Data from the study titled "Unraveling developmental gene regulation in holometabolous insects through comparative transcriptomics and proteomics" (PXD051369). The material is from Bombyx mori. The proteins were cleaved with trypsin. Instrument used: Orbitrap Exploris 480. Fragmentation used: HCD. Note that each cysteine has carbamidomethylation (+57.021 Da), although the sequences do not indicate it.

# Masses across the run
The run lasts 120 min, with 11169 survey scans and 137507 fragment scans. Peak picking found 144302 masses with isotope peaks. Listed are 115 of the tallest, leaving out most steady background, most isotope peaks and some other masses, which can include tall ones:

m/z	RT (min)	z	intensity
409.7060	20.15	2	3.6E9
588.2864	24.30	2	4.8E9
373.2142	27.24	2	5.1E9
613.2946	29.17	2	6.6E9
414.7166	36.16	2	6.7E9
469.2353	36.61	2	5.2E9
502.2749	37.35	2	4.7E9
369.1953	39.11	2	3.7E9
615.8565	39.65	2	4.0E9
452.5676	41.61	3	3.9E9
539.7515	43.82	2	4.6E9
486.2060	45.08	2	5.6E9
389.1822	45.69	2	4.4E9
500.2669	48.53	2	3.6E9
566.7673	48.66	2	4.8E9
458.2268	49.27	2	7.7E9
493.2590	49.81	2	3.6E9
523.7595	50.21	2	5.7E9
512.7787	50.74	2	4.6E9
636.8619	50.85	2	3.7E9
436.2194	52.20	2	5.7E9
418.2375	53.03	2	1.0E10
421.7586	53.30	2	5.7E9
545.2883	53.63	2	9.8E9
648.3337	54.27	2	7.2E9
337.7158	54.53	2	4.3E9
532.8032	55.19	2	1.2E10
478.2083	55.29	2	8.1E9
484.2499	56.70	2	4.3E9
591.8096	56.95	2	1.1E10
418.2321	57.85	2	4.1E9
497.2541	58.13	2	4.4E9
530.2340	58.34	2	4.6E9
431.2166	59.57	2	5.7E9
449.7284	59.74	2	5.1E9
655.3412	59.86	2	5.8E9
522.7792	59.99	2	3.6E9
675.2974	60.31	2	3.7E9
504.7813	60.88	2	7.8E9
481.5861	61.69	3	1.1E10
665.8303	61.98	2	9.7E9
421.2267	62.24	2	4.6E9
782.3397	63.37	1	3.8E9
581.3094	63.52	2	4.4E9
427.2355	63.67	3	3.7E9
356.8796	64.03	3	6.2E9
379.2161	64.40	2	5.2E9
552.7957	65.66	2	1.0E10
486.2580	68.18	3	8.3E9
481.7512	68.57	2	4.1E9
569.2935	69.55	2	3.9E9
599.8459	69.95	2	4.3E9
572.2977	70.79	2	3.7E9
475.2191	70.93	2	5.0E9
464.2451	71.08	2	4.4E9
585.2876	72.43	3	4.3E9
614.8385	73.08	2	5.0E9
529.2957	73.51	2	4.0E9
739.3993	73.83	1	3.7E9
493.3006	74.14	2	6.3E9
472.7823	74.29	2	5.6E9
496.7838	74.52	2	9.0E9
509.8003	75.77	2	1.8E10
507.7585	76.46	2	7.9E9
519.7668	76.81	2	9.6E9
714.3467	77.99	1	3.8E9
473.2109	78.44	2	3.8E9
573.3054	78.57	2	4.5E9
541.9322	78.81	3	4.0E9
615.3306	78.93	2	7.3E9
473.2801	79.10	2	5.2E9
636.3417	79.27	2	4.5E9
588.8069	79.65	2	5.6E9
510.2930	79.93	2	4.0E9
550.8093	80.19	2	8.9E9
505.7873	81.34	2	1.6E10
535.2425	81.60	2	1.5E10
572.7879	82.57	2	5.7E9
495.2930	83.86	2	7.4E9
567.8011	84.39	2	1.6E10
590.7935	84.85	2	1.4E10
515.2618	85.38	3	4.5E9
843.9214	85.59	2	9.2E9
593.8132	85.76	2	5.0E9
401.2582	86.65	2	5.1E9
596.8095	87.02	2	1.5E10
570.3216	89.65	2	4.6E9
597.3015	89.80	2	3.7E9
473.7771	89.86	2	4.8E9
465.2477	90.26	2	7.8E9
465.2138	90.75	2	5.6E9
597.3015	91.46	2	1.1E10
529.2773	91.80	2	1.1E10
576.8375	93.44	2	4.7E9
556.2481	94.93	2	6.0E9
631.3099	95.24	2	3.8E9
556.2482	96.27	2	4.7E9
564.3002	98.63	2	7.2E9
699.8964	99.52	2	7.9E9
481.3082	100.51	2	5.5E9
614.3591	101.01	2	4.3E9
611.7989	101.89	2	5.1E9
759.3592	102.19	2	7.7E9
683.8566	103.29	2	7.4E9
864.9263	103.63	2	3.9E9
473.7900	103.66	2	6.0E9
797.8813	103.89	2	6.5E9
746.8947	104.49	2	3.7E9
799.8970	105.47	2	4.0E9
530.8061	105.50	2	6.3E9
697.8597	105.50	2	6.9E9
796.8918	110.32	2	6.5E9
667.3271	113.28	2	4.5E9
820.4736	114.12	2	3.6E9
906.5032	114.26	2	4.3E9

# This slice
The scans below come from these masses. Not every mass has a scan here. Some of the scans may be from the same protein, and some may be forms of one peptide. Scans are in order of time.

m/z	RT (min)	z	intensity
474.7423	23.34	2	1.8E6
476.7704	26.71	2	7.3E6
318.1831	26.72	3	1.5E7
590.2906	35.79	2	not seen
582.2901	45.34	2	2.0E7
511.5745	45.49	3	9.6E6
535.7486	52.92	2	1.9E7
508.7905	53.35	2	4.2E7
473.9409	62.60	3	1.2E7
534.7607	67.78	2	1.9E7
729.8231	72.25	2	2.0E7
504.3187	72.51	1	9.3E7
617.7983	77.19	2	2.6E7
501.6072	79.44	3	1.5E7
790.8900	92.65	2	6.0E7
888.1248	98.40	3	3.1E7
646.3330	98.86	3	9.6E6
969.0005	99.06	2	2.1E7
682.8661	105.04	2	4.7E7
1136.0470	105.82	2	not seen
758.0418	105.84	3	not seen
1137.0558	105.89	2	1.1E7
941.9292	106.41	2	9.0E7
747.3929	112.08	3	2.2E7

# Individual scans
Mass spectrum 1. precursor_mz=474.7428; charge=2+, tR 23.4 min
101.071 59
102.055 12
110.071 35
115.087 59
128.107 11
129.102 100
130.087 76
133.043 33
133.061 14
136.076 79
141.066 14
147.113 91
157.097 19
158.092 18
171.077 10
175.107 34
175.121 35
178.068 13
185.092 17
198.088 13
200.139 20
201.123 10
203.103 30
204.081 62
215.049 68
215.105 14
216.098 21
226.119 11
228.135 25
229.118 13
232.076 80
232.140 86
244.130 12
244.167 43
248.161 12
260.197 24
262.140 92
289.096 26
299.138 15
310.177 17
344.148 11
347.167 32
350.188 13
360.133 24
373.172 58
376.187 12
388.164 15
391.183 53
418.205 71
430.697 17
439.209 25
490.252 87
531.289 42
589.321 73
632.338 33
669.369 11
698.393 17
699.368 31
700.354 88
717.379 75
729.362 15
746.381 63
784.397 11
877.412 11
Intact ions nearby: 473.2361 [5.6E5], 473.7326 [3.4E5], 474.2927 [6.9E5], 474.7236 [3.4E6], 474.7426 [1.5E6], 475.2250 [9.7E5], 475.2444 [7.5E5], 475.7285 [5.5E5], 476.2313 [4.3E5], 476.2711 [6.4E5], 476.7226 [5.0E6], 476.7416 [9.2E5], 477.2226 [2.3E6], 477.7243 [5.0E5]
What each peak is: 175.121 y1 | 232.140 y2 | 347.167 y3 | 418.205 y4 | 531.289 y5 | 632.338 y6 | 746.381 y7 | 203.103 b2 | 158.092 y1-NH3 | 185.092 b2-H2O | 299.138 b3-H2O | 175.107 a2
Potential peptides:
1. TTNTLAN(+0.98)GR [99%]
Source protein: Aminopeptidase (APN, O76803)

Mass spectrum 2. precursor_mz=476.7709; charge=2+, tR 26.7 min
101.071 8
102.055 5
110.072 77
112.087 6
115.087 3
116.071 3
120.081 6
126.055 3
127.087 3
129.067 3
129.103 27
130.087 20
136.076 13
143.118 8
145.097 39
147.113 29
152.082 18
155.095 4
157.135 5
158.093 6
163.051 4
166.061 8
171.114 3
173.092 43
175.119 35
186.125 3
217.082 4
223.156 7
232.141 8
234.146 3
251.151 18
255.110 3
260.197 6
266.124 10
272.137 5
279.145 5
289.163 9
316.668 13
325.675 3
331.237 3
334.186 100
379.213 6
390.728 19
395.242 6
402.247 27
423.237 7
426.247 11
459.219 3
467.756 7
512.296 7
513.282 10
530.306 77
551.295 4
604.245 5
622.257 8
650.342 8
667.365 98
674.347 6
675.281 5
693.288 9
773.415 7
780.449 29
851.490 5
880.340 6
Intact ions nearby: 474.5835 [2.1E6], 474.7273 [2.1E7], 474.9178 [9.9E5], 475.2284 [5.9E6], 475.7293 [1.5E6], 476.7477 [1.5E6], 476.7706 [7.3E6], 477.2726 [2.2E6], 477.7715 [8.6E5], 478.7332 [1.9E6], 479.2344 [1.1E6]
What each peak is: 175.119 y1 | 289.163 y2 | 402.247 y3 | 530.306 y4 | 667.365 y5 | 334.186 y5^2 | 780.449 y6 | 390.728 y6^2 | 851.490 y7 | 426.247 y7^2 | 173.092 b2 | 423.237 b4 | 551.295 b5 | 158.093 y1-NH3 | 272.137 y2-NH3 | 512.296 y4-H2O | 513.282 y4-NH3 | 650.342 y5-NH3 | 325.675 y5-NH3^2 | 145.097 a2 | 395.242 a4 | 223.156 int. IH-CO | 251.151 int. IH | 266.124 int. HQ | 101.071 imm(Q) | 110.072 imm(H) | 112.087 imm(R-NH3)
Potential peptides:
1. TAIHQLNR [99%]
Source protein: Aminopeptidase (APN, O76803)

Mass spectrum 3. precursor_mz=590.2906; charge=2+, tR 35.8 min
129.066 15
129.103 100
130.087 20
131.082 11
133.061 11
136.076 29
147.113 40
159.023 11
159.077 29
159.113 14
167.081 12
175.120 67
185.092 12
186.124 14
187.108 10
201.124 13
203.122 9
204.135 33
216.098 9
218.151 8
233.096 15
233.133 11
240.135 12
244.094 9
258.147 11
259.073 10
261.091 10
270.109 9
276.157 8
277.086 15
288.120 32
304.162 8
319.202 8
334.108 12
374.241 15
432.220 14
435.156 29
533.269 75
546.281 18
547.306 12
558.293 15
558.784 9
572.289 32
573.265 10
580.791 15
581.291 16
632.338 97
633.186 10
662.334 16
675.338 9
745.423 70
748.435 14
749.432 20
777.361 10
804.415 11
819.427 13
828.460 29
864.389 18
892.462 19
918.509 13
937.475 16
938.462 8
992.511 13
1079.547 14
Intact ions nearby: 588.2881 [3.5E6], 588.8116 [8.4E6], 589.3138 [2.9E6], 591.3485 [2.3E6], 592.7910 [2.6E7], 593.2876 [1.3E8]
What each peak is: 175.120 y1 | 304.162 y2 | 432.220 y3 | 533.269 y4 | 632.338 y5 | 745.423 y6 | 892.462 y7 | 159.077 b2 | 288.120 b3 | 435.156 b4 | 828.460 y7-CH4SO | 270.109 b3-H2O | 131.082 a2 | 558.293 precursor-CH4SO^2 | 334.108 int. GEM(+15.99)
Potential peptides:
1. TGEM(+15.99)IVTQER [99%]
Source protein: Aminopeptidase (APN, O76803)

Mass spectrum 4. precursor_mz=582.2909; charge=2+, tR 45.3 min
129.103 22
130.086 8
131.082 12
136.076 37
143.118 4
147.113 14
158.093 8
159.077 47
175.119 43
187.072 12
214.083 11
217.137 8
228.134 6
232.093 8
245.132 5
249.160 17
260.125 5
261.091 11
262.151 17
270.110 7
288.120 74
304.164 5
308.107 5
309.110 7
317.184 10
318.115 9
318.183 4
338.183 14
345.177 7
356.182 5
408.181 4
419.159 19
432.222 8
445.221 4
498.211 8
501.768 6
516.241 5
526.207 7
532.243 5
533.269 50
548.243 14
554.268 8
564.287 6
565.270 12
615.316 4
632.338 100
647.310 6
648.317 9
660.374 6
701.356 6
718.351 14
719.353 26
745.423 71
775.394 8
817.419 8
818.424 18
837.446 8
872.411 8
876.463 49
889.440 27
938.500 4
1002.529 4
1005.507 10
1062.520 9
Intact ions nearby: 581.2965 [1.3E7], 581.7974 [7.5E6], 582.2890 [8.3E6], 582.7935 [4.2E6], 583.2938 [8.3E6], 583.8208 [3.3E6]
Against scan 3, this peptide measures about 16.00 Da lighter. Recurring here: scan 3's b2, b3, y1, y2, y3, y4, y5 and y6. Moved by the same mass: scan 3's b4 to 419.159, y7 to 876.463.
What each peak is: 175.119 y1 | 304.164 y2 | 432.222 y3 | 533.269 y4 | 632.338 y5 | 745.423 y6 | 876.463 y7 | 1005.507 y8 | 1062.520 y9 | 159.077 b2 | 288.120 b3 | 419.159 b4 | 532.243 b5 | 158.093 y1-NH3 | 516.241 y4-NH3 | 615.316 y5-NH3 | 270.110 b3-H2O | 131.082 a2 | 260.125 a3 | 187.072 int. GE | 217.137 int. MI-CO | 245.132 int. MI | 261.091 int. EM | 318.115 int. GEM
Potential peptides:
1. TGEMIVTQER [99%]
Source protein: Aminopeptidase (APN, O76803)
Apparently also in the isolation window: SSGLVAVGGGDSR, 2+, precursor 581.30. Ions: 232.093 b3 | 262.151 y2 | 345.177 b4 | 548.243 y6 | 647.310 y7 | 718.351 y8 | 817.419 y9

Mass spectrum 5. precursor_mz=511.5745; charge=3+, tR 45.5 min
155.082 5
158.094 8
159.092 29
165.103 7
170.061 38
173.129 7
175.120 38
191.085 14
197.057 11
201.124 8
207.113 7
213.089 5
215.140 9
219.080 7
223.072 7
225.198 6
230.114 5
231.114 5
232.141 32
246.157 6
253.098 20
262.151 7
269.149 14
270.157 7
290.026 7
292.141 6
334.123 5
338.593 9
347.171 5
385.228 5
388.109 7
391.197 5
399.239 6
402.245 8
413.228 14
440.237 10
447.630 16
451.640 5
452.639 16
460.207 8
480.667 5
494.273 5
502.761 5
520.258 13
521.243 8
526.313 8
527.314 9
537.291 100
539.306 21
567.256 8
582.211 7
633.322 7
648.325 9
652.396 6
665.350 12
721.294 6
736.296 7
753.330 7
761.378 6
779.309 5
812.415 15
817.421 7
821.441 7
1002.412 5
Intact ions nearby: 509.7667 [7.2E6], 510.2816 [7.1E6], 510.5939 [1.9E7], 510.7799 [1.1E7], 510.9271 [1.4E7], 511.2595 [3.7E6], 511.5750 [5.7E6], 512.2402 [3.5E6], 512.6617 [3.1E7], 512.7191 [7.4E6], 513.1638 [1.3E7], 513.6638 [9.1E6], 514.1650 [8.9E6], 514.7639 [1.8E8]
What each peak is: 175.120 y1 | 246.157 y2 | 440.237 y4 | 537.291 y5 | 269.149 y5^2 | 665.350 y6 | 812.415 y7 | 334.123 b2 | 721.294 b6 | 158.094 y1-NH3 | 648.325 y6-NH3 | 292.141 int. PGH | 159.092 imm(W)
Potential peptides:
1. WM(+15.99)GTTQFQPGHAR [99%]
Source protein: Aminopeptidase (APN, O76803)

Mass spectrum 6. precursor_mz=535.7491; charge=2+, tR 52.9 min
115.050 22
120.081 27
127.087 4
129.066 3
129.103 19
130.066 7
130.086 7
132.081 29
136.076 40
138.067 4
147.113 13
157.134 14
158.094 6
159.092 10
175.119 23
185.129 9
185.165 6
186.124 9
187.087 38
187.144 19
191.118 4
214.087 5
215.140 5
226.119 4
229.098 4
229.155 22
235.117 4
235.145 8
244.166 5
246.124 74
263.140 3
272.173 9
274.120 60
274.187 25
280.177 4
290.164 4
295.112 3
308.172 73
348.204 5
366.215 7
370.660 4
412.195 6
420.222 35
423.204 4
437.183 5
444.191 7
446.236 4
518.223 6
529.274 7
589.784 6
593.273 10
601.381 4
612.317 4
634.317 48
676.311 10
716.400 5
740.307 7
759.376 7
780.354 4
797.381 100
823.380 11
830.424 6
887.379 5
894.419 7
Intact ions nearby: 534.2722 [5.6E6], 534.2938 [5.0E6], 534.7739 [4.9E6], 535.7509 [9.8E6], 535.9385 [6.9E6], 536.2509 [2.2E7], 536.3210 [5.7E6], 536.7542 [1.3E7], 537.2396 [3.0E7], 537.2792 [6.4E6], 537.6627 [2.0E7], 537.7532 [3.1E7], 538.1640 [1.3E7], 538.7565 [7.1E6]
What each peak is: 175.119 y1 | 420.222 y4 | 634.317 y6 | 797.381 y7 | 274.120 b2 | 437.183 b3 | 158.094 y1-NH3 | 518.223 y5-NH3 | 780.354 y7-NH3 | 246.124 a2 | 235.145 int. YV-CO | 263.140 int. YV | 136.076 imm(Y) | 159.092 imm(W)
Potential peptides:
1. SWYVDSTGR [95%]
Source protein: Aminopeptidase (APN, O76803)

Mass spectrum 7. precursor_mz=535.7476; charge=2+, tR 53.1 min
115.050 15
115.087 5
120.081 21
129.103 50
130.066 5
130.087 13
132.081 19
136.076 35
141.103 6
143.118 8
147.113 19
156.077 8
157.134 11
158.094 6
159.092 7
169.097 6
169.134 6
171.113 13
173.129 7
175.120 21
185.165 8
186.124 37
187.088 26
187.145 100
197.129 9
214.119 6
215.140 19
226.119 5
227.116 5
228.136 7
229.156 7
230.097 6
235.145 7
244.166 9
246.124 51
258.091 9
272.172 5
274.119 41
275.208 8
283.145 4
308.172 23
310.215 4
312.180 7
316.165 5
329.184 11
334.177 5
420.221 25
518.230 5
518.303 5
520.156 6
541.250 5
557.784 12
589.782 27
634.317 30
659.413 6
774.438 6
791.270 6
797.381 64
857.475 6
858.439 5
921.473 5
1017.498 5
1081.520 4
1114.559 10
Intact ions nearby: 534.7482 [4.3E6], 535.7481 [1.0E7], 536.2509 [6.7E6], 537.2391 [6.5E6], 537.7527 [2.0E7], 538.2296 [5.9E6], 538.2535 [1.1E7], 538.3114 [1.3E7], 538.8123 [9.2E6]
Same precursor as scan 6 and at about the same time. The peaks in common include that scan's b2, y1, y4, y6 and y7.
What each peak is: 175.120 y1 | 420.221 y4 | 634.317 y6 | 797.381 y7 | 274.119 b2 | 158.094 y1-NH3 | 316.165 y3-NH3 | 246.124 a2 | 136.076 imm(Y) | 159.092 imm(W)
Potential peptides:
1. SWYVDSTGR [98%]
Source protein: Aminopeptidase (APN, O76803)
Apparently also in the isolation window: TLNVPCM(+15.99)DAEALKK, 3+, precursor 535.94. Ions: 147.113 y1 | 215.140 b2 | 275.208 y2 | 329.184 b3 | 659.413 y6 | 774.438 y7 | 921.473 y8

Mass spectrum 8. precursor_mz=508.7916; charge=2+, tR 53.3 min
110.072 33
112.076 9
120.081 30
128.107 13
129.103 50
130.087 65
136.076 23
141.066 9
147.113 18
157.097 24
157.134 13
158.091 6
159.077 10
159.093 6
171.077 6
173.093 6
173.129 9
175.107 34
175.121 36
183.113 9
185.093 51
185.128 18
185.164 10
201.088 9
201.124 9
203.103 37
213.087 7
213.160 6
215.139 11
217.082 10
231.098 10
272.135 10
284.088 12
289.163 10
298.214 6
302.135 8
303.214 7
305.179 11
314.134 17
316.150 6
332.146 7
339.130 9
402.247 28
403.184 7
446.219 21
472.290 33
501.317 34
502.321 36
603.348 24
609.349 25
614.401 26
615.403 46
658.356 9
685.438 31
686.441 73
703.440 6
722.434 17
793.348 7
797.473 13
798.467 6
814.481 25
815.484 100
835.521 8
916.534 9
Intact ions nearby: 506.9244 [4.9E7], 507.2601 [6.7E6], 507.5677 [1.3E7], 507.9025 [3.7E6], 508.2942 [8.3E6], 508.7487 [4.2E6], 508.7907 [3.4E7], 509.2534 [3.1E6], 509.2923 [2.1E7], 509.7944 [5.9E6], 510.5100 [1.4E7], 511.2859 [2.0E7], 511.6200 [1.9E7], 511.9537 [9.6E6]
What each peak is: 175.121 y1 | 289.163 y2 | 402.247 y3 | 501.317 y4 | 614.401 y5 | 685.438 y6 | 814.481 y7 | 203.103 b2 | 332.146 b3 | 403.184 b4 | 158.091 y1-NH3 | 272.135 y2-NH3 | 185.093 b2-H2O | 314.134 b3-H2O | 175.107 a2 | 302.135 int. TEA
Potential peptides:
1. TTEALVLNR [99%]
Source protein: Aminopeptidase (APN, O76803)

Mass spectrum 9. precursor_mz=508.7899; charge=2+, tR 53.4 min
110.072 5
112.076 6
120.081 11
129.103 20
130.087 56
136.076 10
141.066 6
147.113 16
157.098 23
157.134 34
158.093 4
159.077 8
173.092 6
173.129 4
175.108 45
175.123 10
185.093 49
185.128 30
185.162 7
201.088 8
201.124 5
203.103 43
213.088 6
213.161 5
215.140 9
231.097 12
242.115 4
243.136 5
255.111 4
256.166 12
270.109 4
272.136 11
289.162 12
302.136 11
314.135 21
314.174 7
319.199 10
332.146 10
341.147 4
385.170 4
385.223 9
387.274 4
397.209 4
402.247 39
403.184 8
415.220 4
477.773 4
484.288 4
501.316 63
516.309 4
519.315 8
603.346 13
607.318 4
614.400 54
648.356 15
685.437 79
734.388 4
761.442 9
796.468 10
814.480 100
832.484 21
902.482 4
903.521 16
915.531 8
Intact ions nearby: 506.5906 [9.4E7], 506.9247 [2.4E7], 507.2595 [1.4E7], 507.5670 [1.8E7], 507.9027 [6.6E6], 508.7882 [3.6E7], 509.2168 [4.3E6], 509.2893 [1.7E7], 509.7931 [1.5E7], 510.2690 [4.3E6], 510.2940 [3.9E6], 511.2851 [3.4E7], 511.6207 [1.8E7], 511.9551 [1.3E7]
The same precursor as scan 8 and at about the same time. Shared peaks include scan 8's b3, b4, y2, y3, y4, y5, y6 and y7.
What each peak is: 289.162 y2 | 402.247 y3 | 501.316 y4 | 614.400 y5 | 685.437 y6 | 814.480 y7 | 915.531 y8 | 203.103 b2 | 332.146 b3 | 403.184 b4 | 158.093 y1-NH3 | 272.136 y2-NH3 | 385.223 y3-NH3 | 484.288 y4-NH3 | 796.468 y7-H2O | 185.093 b2-H2O | 314.135 b3-H2O | 385.170 b4-H2O | 175.108 a2 | 157.134 int. AL-CO | 173.092 int. EA-CO | 185.128 int. AL | 201.088 int. EA | 213.088 int. TE-H2O | 213.161 int. LV | 231.097 int. TE | 302.136 int. TEA | 314.174 int. EAL | 415.220 int. TEAL
Potential peptides:
1. TTEALVLNR [99%]
Source protein: Aminopeptidase (APN, O76803)

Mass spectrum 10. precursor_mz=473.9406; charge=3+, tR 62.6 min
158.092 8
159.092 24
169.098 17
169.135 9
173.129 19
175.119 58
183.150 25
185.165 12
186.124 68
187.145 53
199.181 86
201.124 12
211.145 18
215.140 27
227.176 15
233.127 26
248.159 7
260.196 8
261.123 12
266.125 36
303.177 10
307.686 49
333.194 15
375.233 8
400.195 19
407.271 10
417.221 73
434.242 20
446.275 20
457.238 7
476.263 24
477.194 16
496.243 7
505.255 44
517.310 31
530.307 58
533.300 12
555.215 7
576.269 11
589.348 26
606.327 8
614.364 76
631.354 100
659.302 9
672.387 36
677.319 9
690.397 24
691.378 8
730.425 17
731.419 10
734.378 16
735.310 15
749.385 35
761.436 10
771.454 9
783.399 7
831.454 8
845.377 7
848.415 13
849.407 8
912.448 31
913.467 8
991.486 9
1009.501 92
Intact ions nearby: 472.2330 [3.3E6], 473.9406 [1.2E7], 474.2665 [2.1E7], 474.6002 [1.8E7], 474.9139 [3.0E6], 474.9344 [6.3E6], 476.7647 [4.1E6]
What each peak is: 175.119 y1 | 303.177 y2 | 417.221 y3 | 530.307 y4 | 631.354 y5 | 730.425 y6 | 266.125 b3 | 476.263 b5 | 589.348 b6 | 690.397 b7 | 158.092 y1-NH3 | 400.195 y3-NH3 | 672.387 b7-H2O | 771.454 b8-H2O
Potential peptides:
1. AGHPLLTVTINQR [99%]
Source protein: Aminopeptidase (APN, O76803)
Apparently also in the isolation window: LIGKPYSEVTWK, 3+, precursor 474.27. Ions: 227.176 b2 | 333.194 y2 | 434.242 y3 | 749.385 y6 | 912.448 y7 | 1009.501 y8

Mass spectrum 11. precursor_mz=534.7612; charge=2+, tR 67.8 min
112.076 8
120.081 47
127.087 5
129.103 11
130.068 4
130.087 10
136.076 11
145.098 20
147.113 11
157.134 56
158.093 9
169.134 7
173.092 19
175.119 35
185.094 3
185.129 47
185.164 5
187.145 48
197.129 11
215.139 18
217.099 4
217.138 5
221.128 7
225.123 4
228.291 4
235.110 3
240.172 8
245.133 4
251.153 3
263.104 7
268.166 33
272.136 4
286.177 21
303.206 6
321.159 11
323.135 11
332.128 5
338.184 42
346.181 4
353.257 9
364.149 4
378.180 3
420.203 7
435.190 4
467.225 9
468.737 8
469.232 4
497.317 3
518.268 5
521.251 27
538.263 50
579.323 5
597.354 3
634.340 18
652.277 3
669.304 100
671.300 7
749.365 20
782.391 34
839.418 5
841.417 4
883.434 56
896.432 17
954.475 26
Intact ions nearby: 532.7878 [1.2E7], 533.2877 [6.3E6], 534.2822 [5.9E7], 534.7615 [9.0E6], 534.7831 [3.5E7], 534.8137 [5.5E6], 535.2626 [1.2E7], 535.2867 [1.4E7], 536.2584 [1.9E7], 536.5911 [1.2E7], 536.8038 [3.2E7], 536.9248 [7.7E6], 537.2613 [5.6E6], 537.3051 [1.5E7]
What each peak is: 175.119 y1 | 420.203 y3 | 521.251 y4 | 634.340 y5 | 749.365 y6 | 896.432 y7 | 173.092 b2 | 435.190 b4 | 158.093 y1-NH3 | 272.136 y2-NH3 | 145.098 a2 | 346.181 int. ITM | 364.149 int. TFD | 120.081 imm(F)
Potential peptides:
1. ATFDITMNR [99%]
Source protein: Aminopeptidase (APN, O76803)
Apparently also in the isolation window: LATLMAEYR, 2+, precursor 534.28. Ions: 185.129 b2 | 286.177 b3 | 338.184 y2 | 467.225 y3 | 538.263 y4 | 669.304 y5 | 782.391 y6 | 883.434 y7 | 954.475 y8

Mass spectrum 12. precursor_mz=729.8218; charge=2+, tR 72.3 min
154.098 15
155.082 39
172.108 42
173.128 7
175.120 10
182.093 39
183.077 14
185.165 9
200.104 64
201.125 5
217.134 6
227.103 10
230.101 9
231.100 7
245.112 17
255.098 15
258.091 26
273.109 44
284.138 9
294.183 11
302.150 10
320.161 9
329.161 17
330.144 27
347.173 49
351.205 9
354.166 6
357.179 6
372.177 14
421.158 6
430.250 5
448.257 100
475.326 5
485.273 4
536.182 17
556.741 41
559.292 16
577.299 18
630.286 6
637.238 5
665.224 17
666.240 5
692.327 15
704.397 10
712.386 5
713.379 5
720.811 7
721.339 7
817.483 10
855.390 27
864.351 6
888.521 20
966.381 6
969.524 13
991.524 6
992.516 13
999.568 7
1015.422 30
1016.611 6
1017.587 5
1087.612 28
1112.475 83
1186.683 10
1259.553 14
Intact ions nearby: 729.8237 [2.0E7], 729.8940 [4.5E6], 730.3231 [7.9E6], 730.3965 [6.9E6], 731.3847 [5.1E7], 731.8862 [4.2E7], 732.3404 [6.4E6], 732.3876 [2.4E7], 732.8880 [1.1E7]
What each peak is: 294.183 y2 | 351.205 y3 | 448.257 y4 | 577.299 y5 | 692.327 y6 | 855.390 y7 | 1015.422 y8 | 1112.475 y9 | 556.741 y9^2 | 1259.553 y10 | 200.104 b2 | 347.173 b3 | 559.292 y5-H2O | 182.093 b2-H2O | 183.077 b2-NH3 | 329.161 b3-H2O | 330.144 b3-NH3 | 172.108 a2 | 155.082 int. PG | 227.103 int. EP | 258.091 int. PC | 302.150 int. PGF | 421.158 int. PCY | 536.182 int. PCYD | 665.224 int. PCYDE
Potential peptides:
1. QAFPCYDEPGFK [99%]
Source protein: Aminopeptidase (APN, O76803)

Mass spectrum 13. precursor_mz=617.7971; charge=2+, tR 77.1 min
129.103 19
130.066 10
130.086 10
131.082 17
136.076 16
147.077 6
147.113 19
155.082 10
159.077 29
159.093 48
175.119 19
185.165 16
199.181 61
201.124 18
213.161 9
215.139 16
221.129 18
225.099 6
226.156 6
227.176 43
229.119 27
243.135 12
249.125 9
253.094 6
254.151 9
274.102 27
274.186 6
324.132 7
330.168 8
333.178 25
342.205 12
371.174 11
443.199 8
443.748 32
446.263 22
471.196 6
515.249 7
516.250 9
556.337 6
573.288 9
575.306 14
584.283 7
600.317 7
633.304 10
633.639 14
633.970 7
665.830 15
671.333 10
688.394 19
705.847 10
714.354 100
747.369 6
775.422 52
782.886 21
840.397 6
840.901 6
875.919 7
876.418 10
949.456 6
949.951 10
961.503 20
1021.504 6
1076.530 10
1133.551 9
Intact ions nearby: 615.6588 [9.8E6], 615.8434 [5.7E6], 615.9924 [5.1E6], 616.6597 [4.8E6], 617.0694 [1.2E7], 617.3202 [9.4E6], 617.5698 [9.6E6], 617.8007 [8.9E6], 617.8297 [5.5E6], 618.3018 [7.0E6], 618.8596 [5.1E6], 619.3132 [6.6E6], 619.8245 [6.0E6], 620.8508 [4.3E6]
What each peak is: 147.113 y1 | 333.178 y3 | 446.263 y4 | 575.306 y5 | 688.394 y6 | 775.422 y7 | 961.503 y8 | 1076.530 y9 | 1133.551 y10 | 159.077 b2 | 274.102 b3 | 129.103 y1-H2O | 130.086 y1-NH3 | 131.082 a2 | 330.168 int. SLE | 516.250 int. WSLE | 159.093 imm(W)
Potential peptides:
1. TGDWSLEIGEK [90%]
Source protein: Aminopeptidase (APN, O76803)

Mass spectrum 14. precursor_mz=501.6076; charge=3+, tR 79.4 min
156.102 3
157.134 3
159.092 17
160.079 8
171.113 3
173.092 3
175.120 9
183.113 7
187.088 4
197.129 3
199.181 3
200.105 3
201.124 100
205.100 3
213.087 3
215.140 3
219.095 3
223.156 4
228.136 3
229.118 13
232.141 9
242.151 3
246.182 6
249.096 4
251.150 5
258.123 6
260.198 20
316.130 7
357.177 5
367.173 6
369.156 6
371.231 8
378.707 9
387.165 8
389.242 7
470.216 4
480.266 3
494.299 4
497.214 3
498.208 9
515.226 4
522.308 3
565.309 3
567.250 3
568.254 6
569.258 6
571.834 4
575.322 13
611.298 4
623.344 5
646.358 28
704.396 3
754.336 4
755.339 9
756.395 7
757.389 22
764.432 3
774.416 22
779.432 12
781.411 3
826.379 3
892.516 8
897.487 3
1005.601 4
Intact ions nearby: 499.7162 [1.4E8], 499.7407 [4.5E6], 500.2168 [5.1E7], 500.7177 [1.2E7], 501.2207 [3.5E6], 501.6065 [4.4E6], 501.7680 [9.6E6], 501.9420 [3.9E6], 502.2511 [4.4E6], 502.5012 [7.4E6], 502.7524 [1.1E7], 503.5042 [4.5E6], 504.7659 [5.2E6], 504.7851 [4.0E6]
What each peak is: 246.182 y2 | 197.129 y3^2 | 494.299 y4 | 623.344 y5 | 779.432 y7 | 892.516 y8 | 1005.601 y9 | 571.834 y10^2 | 611.298 b5 | 781.411 b7 | 704.396 y6-H2O | 205.100 a2
Potential peptides:
1. MTQHLLGVETFVK [90%]
Source protein: Aminopeptidase (APN, O76803)

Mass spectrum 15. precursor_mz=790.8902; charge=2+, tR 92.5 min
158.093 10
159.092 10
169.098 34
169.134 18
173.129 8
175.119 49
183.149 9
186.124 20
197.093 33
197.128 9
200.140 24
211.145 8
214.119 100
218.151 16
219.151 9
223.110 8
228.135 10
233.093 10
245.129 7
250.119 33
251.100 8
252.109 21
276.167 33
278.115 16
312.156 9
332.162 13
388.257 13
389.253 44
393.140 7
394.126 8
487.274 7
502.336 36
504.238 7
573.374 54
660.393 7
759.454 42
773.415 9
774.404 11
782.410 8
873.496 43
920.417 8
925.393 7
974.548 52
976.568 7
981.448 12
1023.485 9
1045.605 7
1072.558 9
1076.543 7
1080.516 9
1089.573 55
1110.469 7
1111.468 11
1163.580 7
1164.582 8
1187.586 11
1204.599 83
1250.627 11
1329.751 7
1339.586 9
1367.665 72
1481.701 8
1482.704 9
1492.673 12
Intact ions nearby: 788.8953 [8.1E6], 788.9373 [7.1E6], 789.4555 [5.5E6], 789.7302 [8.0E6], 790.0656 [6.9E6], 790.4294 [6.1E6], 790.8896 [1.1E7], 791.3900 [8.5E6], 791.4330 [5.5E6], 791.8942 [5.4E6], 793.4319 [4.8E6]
What each peak is: 175.119 y1 | 276.167 y2 | 389.253 y3 | 502.336 y4 | 573.374 y5 | 759.454 y6 | 873.496 y7 | 974.548 y8 | 1089.573 y9 | 1204.599 y10 | 1367.665 y11 | 1481.701 y12 | 214.119 b2 | 158.093 y1-NH3 | 197.093 b2-NH3 | 186.124 a2 | 250.119 int. NY-CO | 278.115 int. NY | 393.140 int. NYD | 394.126 int. YDD | 159.092 imm(W) | 1482.704 y12 iso1
Potential peptides:
1. VNYDDTNWALLTR [99%]
Source protein: Aminopeptidase (APN, O76803)

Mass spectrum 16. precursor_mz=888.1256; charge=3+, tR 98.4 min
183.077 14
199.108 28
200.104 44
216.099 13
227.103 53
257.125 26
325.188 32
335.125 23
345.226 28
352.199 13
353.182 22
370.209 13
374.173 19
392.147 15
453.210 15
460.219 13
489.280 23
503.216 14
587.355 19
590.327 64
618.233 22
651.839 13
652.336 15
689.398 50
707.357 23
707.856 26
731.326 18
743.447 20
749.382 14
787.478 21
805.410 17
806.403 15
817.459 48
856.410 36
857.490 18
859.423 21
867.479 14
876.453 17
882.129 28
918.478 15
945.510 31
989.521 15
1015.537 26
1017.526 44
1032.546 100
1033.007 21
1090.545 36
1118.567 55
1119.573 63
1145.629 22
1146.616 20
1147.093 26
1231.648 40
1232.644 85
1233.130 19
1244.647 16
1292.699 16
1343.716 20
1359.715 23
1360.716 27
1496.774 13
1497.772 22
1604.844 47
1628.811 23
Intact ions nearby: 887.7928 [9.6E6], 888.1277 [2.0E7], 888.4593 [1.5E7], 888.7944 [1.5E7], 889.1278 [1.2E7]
What each peak is: 489.280 y4 | 590.327 y5 | 689.398 y6 | 817.459 y7 | 945.510 y8 | 1032.546 y9 | 1145.629 y10 | 1292.699 y11 | 1604.844 y14 | 200.104 b3 | 859.423 b16^2 | 882.129 precursor-H2O^3 | 374.173 int. PEF | 392.147 int. FED | 460.219 int. PSQF | 503.216 int. PEFE | 731.326 int. PEFEDL
Potential peptides:
1. AGAPEFEDLKPSQFISQQVTSINR [90%]
Source protein: Aminopeptidase (APN, O76803)

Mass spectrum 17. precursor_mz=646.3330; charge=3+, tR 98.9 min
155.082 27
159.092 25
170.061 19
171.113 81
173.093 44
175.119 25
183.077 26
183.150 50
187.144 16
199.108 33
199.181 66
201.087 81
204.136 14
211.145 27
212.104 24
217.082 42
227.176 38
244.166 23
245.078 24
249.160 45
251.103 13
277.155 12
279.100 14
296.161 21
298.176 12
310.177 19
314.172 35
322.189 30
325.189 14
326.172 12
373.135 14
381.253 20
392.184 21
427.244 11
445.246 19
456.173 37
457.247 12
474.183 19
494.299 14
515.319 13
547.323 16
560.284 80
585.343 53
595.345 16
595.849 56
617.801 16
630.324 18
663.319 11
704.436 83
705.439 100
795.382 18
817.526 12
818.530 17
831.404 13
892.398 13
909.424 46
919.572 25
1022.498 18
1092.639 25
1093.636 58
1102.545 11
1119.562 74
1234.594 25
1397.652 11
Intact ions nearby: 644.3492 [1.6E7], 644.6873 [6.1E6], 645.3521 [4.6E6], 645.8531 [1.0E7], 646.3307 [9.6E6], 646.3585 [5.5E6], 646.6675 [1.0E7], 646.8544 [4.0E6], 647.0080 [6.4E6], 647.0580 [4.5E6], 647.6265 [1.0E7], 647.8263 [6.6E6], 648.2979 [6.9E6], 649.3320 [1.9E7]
What each peak is: 310.177 y2 | 457.247 y3 | 795.382 y6 | 909.424 y7 | 1119.562 y9 | 560.284 y9^2 | 1234.594 y10 | 617.801 y10^2 | 1397.652 y11 | 201.087 b2 | 314.172 b3 | 892.398 y7-NH3 | 1102.545 y9-NH3 | 183.077 b2-H2O | 296.161 b3-H2O | 173.093 a2 | 325.189 int. PLN | 326.172 int. DPL | 392.184 int. LYD | 663.319 int. PLNSNH
Potential peptides:
1. EALILYDPLNSNHFYK [99%]
Source protein: Aminopeptidase (APN, O76803)
Apparently also in the isolation window: DEQTIPISFIK, 2+, precursor 645.85. Ions: 245.078 b2 | 373.135 b3 | 474.183 b4 | 494.299 y4 | 704.436 y6 | 817.526 y7

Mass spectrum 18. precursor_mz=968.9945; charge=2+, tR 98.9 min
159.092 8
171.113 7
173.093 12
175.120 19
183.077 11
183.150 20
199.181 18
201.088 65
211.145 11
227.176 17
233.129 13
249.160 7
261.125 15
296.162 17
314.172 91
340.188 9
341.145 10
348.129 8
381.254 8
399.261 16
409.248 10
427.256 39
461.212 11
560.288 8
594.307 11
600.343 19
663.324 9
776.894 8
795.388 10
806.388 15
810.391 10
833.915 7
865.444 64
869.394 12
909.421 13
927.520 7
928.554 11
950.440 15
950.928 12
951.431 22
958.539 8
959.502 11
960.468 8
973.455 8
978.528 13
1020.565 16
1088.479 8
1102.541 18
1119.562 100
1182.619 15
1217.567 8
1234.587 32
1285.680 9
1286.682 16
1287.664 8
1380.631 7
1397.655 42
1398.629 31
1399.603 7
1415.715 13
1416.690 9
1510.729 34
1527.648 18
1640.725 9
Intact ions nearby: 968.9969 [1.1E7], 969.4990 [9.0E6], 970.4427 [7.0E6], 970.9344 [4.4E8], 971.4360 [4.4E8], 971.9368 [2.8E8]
The same neutral mass as scan 17, at another charge and at about the same time. Recurring here: that scan's b2, b3, y6, y7, y9, y9^2, y10 and y11.
What each peak is: 594.307 y4 | 795.388 y6 | 909.421 y7 | 1119.562 y9 | 560.288 y9^2 | 1234.587 y10 | 1397.655 y11 | 1510.729 y12 | 201.088 b2 | 314.172 b3 | 427.256 b4 | 1102.541 y9-NH3 | 1217.567 y10-NH3 | 1380.631 y11-NH3 | 183.077 b2-H2O | 296.162 b3-H2O | 409.248 b4-H2O | 173.093 a2 | 399.261 a4 | 183.150 int. PL-CO | 199.181 int. LI-CO | 211.145 int. PL | 227.176 int. LI | 663.324 int. PLNSNH
Potential peptides:
1. EALILYDPLNSNHFYK [99%]
Source protein: Aminopeptidase (APN, O76803)

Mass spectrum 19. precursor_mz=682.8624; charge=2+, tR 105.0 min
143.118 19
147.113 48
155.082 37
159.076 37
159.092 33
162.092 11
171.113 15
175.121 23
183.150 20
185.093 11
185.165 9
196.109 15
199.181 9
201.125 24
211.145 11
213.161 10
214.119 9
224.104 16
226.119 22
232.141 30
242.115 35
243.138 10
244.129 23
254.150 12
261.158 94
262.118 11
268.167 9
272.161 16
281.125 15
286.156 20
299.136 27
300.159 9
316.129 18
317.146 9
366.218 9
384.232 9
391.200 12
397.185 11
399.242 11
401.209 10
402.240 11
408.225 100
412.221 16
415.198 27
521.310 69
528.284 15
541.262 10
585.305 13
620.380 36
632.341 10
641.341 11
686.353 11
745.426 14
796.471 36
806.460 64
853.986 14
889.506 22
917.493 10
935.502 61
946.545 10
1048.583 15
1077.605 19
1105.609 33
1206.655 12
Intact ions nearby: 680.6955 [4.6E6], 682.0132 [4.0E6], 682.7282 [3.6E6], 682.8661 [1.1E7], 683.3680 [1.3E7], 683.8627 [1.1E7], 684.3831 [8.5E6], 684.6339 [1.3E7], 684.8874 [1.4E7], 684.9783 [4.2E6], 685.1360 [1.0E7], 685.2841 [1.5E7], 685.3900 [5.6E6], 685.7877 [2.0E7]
What each peak is: 147.113 y1 | 261.158 y2 | 408.225 y3 | 521.310 y4 | 620.380 y5 | 806.460 y6 | 935.502 y7 | 1048.583 y8 | 1105.609 y9 | 1206.655 y10 | 159.076 b2 | 317.146 b4 | 244.129 y2-NH3 | 391.200 y3-NH3 | 917.493 y7-H2O | 242.115 b3-H2O | 299.136 b4-H2O | 412.221 b5-H2O | 541.262 b6-H2O | 143.118 int. GL-CO | 171.113 int. GL | 185.165 int. VI-CO | 213.161 int. VI | 254.150 int. TGL-H2O | 262.118 int. FN | 272.161 int. TGL | 286.156 int. WV | 300.159 int. GLE | 316.129 int. EW | 397.185 int. EWV-H2O | 399.242 int. WVI | 415.198 int. EWV | 528.284 int. LEWV | 159.092 imm(W)
Potential peptides:
1. GTTGLEWVIFNK [99%]
Source protein: Aminopeptidase (APN, O76803)

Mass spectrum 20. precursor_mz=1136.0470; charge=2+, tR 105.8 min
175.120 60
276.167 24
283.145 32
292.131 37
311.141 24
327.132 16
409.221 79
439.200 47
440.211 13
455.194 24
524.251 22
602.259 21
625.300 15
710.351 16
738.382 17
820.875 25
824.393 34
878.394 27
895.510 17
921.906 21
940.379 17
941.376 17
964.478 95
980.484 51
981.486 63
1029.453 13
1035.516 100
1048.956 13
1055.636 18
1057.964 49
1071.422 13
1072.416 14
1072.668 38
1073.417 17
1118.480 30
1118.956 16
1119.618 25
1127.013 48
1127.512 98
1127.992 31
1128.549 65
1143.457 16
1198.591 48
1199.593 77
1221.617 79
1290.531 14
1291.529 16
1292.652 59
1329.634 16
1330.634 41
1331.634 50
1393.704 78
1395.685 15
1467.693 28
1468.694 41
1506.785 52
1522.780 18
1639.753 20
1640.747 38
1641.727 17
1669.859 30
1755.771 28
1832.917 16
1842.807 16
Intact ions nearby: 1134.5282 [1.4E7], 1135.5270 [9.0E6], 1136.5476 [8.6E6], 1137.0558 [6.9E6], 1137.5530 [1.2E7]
What each peak is: 175.120 y1 | 276.167 y2 | 625.300 y5 | 738.382 y6 | 964.478 y8 | 1035.516 y9 | 1221.617 y11 | 1292.652 y12 | 1393.704 y13 | 1506.785 y14 | 1669.859 y15 | 1832.917 y16 | 311.141 b2 | 439.200 b3 | 602.259 b4 | 283.145 a2 | 455.194 int. YQY
Potential peptides:
1. FYQYYLTASVAPELGYETR [90%]
Source protein: Aminopeptidase (APN, O76803)

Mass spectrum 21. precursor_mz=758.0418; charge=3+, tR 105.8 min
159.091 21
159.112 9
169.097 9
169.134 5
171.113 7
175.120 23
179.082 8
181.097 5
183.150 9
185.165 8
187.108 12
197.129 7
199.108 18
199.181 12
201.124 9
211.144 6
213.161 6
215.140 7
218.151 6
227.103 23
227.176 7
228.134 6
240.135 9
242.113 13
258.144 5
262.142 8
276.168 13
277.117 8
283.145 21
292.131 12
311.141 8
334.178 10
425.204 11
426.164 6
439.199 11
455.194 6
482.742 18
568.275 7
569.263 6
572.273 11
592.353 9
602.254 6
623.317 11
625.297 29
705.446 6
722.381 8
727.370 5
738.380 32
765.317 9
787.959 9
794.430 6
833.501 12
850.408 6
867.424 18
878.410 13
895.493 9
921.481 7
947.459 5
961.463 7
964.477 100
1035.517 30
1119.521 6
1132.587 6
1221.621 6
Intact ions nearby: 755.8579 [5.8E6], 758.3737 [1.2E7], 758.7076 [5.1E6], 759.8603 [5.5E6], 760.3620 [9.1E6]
What each peak is: 175.120 y1 | 276.168 y2 | 568.275 y4 | 625.297 y5 | 738.380 y6 | 867.424 y7 | 964.477 y8 | 482.742 y8^2 | 1035.517 y9 | 1221.621 y11 | 311.141 b2 | 439.199 b3 | 878.410 b6 | 947.459 y8-NH3 | 1119.521 b9-H2O | 283.145 a2 | 159.112 int. SV-CO | 169.097 int. AP | 171.113 int. VA | 187.108 int. SV | 197.129 int. LT-H2O | 199.108 int. PE-CO | 215.140 int. LT | 227.103 int. PE | 240.135 int. ASV-H2O | 258.144 int. ASV | 292.131 int. YQ | 334.178 int. LGY | 455.194 int. YQY
Potential peptides:
1. FYQYYLTASVAPELGYETR picked at isotope +1 [99%]
Source protein: Aminopeptidase (APN, O76803)

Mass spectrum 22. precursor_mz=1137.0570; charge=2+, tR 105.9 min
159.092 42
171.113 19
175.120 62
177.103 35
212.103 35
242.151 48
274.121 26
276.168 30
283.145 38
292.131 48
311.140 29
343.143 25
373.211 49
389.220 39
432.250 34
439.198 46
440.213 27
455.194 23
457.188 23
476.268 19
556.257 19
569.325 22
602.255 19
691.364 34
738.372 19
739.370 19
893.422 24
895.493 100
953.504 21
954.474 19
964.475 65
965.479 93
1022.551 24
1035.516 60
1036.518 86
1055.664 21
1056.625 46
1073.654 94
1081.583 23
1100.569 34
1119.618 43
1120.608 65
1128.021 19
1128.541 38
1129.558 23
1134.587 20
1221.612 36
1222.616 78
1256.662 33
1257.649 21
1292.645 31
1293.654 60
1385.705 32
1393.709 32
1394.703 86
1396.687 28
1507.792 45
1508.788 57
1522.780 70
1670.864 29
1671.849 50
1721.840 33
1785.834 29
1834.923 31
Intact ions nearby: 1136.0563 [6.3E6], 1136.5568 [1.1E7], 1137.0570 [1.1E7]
What each peak is: 175.120 y1 | 276.168 y2 | 738.372 y6 | 964.475 y8 | 1035.516 y9 | 1134.587 y10 | 1221.612 y11 | 1292.645 y12 | 1393.709 y13 | 311.140 b2 | 439.198 b3 | 602.255 b4 | 283.145 a2 | 739.370 y6 iso1 | 965.479 y8 iso1 | 1036.518 y9 iso1 | 1222.616 y11 iso1 | 1293.654 y12 iso1 | 1394.703 y13 iso1
Potential peptides:
1. FYQYYLTASVAPELGYETR picked at isotope +2 [99%]
Source protein: Aminopeptidase (APN, O76803)

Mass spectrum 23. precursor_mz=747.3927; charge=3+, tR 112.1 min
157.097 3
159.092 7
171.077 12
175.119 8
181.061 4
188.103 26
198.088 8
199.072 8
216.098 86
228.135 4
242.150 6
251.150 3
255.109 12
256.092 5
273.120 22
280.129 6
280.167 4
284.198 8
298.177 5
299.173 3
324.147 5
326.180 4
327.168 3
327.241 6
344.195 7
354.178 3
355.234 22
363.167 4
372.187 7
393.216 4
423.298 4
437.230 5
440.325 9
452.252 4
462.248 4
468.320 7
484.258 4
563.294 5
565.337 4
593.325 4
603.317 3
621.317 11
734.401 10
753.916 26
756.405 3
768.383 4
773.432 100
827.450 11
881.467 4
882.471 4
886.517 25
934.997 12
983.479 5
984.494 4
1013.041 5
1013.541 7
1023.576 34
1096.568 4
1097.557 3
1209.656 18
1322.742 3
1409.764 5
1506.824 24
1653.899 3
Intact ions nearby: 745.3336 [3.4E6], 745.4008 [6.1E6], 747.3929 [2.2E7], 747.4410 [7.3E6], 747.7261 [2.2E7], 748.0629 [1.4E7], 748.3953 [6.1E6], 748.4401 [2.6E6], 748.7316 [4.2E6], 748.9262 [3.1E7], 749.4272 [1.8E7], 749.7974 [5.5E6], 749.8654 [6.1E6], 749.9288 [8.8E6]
What each peak is: 175.119 y1 | 462.248 y3 | 563.294 y4 | 773.432 y6 | 886.517 y7 | 1023.576 y8 | 1209.656 y9 | 1322.742 y10 | 1409.764 y11 | 1506.824 y12 | 753.916 y12^2 | 1653.899 y13 | 827.450 y13^2 | 934.997 y15^2 | 1013.041 y17^2 | 216.098 b2 | 273.120 b3 | 372.187 b4 | 756.405 y6-NH3 | 882.471 y14-H2O^2 | 198.088 b2-H2O | 199.072 b2-NH3 | 255.109 b3-H2O | 256.092 b3-NH3 | 354.178 b4-H2O | 188.103 a2 | 344.195 a4 | 157.097 int. GV | 251.150 int. HI | 280.167 int. PSL-H2O | 298.177 int. PSL | 324.147 int. WH | 363.167 int. SQF | 437.230 int. LWH | 484.258 int. PSLW | 621.317 int. PSLWH | 734.401 int. PSLWHI | 159.092 imm(W) | 1013.541 y17^2 iso1
Potential peptides:
1. NTGVSQFPSLWHIPITWTR [99%]
Source protein: Aminopeptidase (APN, O76803)

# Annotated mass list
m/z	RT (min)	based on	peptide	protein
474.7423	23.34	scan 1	TTNTLAN(+0.98)GR	APN
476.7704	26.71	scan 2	TAIHQLNR	APN
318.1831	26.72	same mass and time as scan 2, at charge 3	TAIHQLNR	APN
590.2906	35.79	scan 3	TGEM(+15.99)IVTQER	APN
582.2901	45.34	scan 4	TGEMIVTQER	APN
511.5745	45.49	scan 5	WM(+15.99)GTTQFQPGHAR	APN
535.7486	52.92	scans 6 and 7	SWYVDSTGR	APN
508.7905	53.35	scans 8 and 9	TTEALVLNR	APN
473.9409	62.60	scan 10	AGHPLLTVTINQR	APN
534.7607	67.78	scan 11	ATFDITMNR	APN
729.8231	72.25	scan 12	QAFPCYDEPGFK	APN
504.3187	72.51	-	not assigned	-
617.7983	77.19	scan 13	TGDWSLEIGEK	APN
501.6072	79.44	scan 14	MTQHLLGVETFVK	APN
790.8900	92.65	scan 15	VNYDDTNWALLTR	APN
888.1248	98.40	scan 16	AGAPEFEDLKPSQFISQQVTSINR	APN
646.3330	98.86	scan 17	EALILYDPLNSNHFYK	APN
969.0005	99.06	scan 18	EALILYDPLNSNHFYK	APN
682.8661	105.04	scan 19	GTTGLEWVIFNK	APN
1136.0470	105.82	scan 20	FYQYYLTASVAPELGYETR	APN
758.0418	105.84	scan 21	FYQYYLTASVAPELGYETR picked at isotope +1	APN
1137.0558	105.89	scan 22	FYQYYLTASVAPELGYETR picked at isotope +2	APN
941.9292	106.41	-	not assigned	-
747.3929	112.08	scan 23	NTGVSQFPSLWHIPITWTR	APN

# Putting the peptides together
- Scans 1, 2, 3, 4, 5, 6, 7, 8, 9, 10, 11, 12, 13, 14, 15, 16, 17, 18, 19, 20, 21, 22 and 23: 17 peptides of Aminopeptidase (APN, O76803). These scans cover residues 137-145, 167-175, 177-210, 225-233, 280-290, 335-350, 387-405, 455-467, 519-541, 545-599, 607-619 and 627-634 of its 986 residues.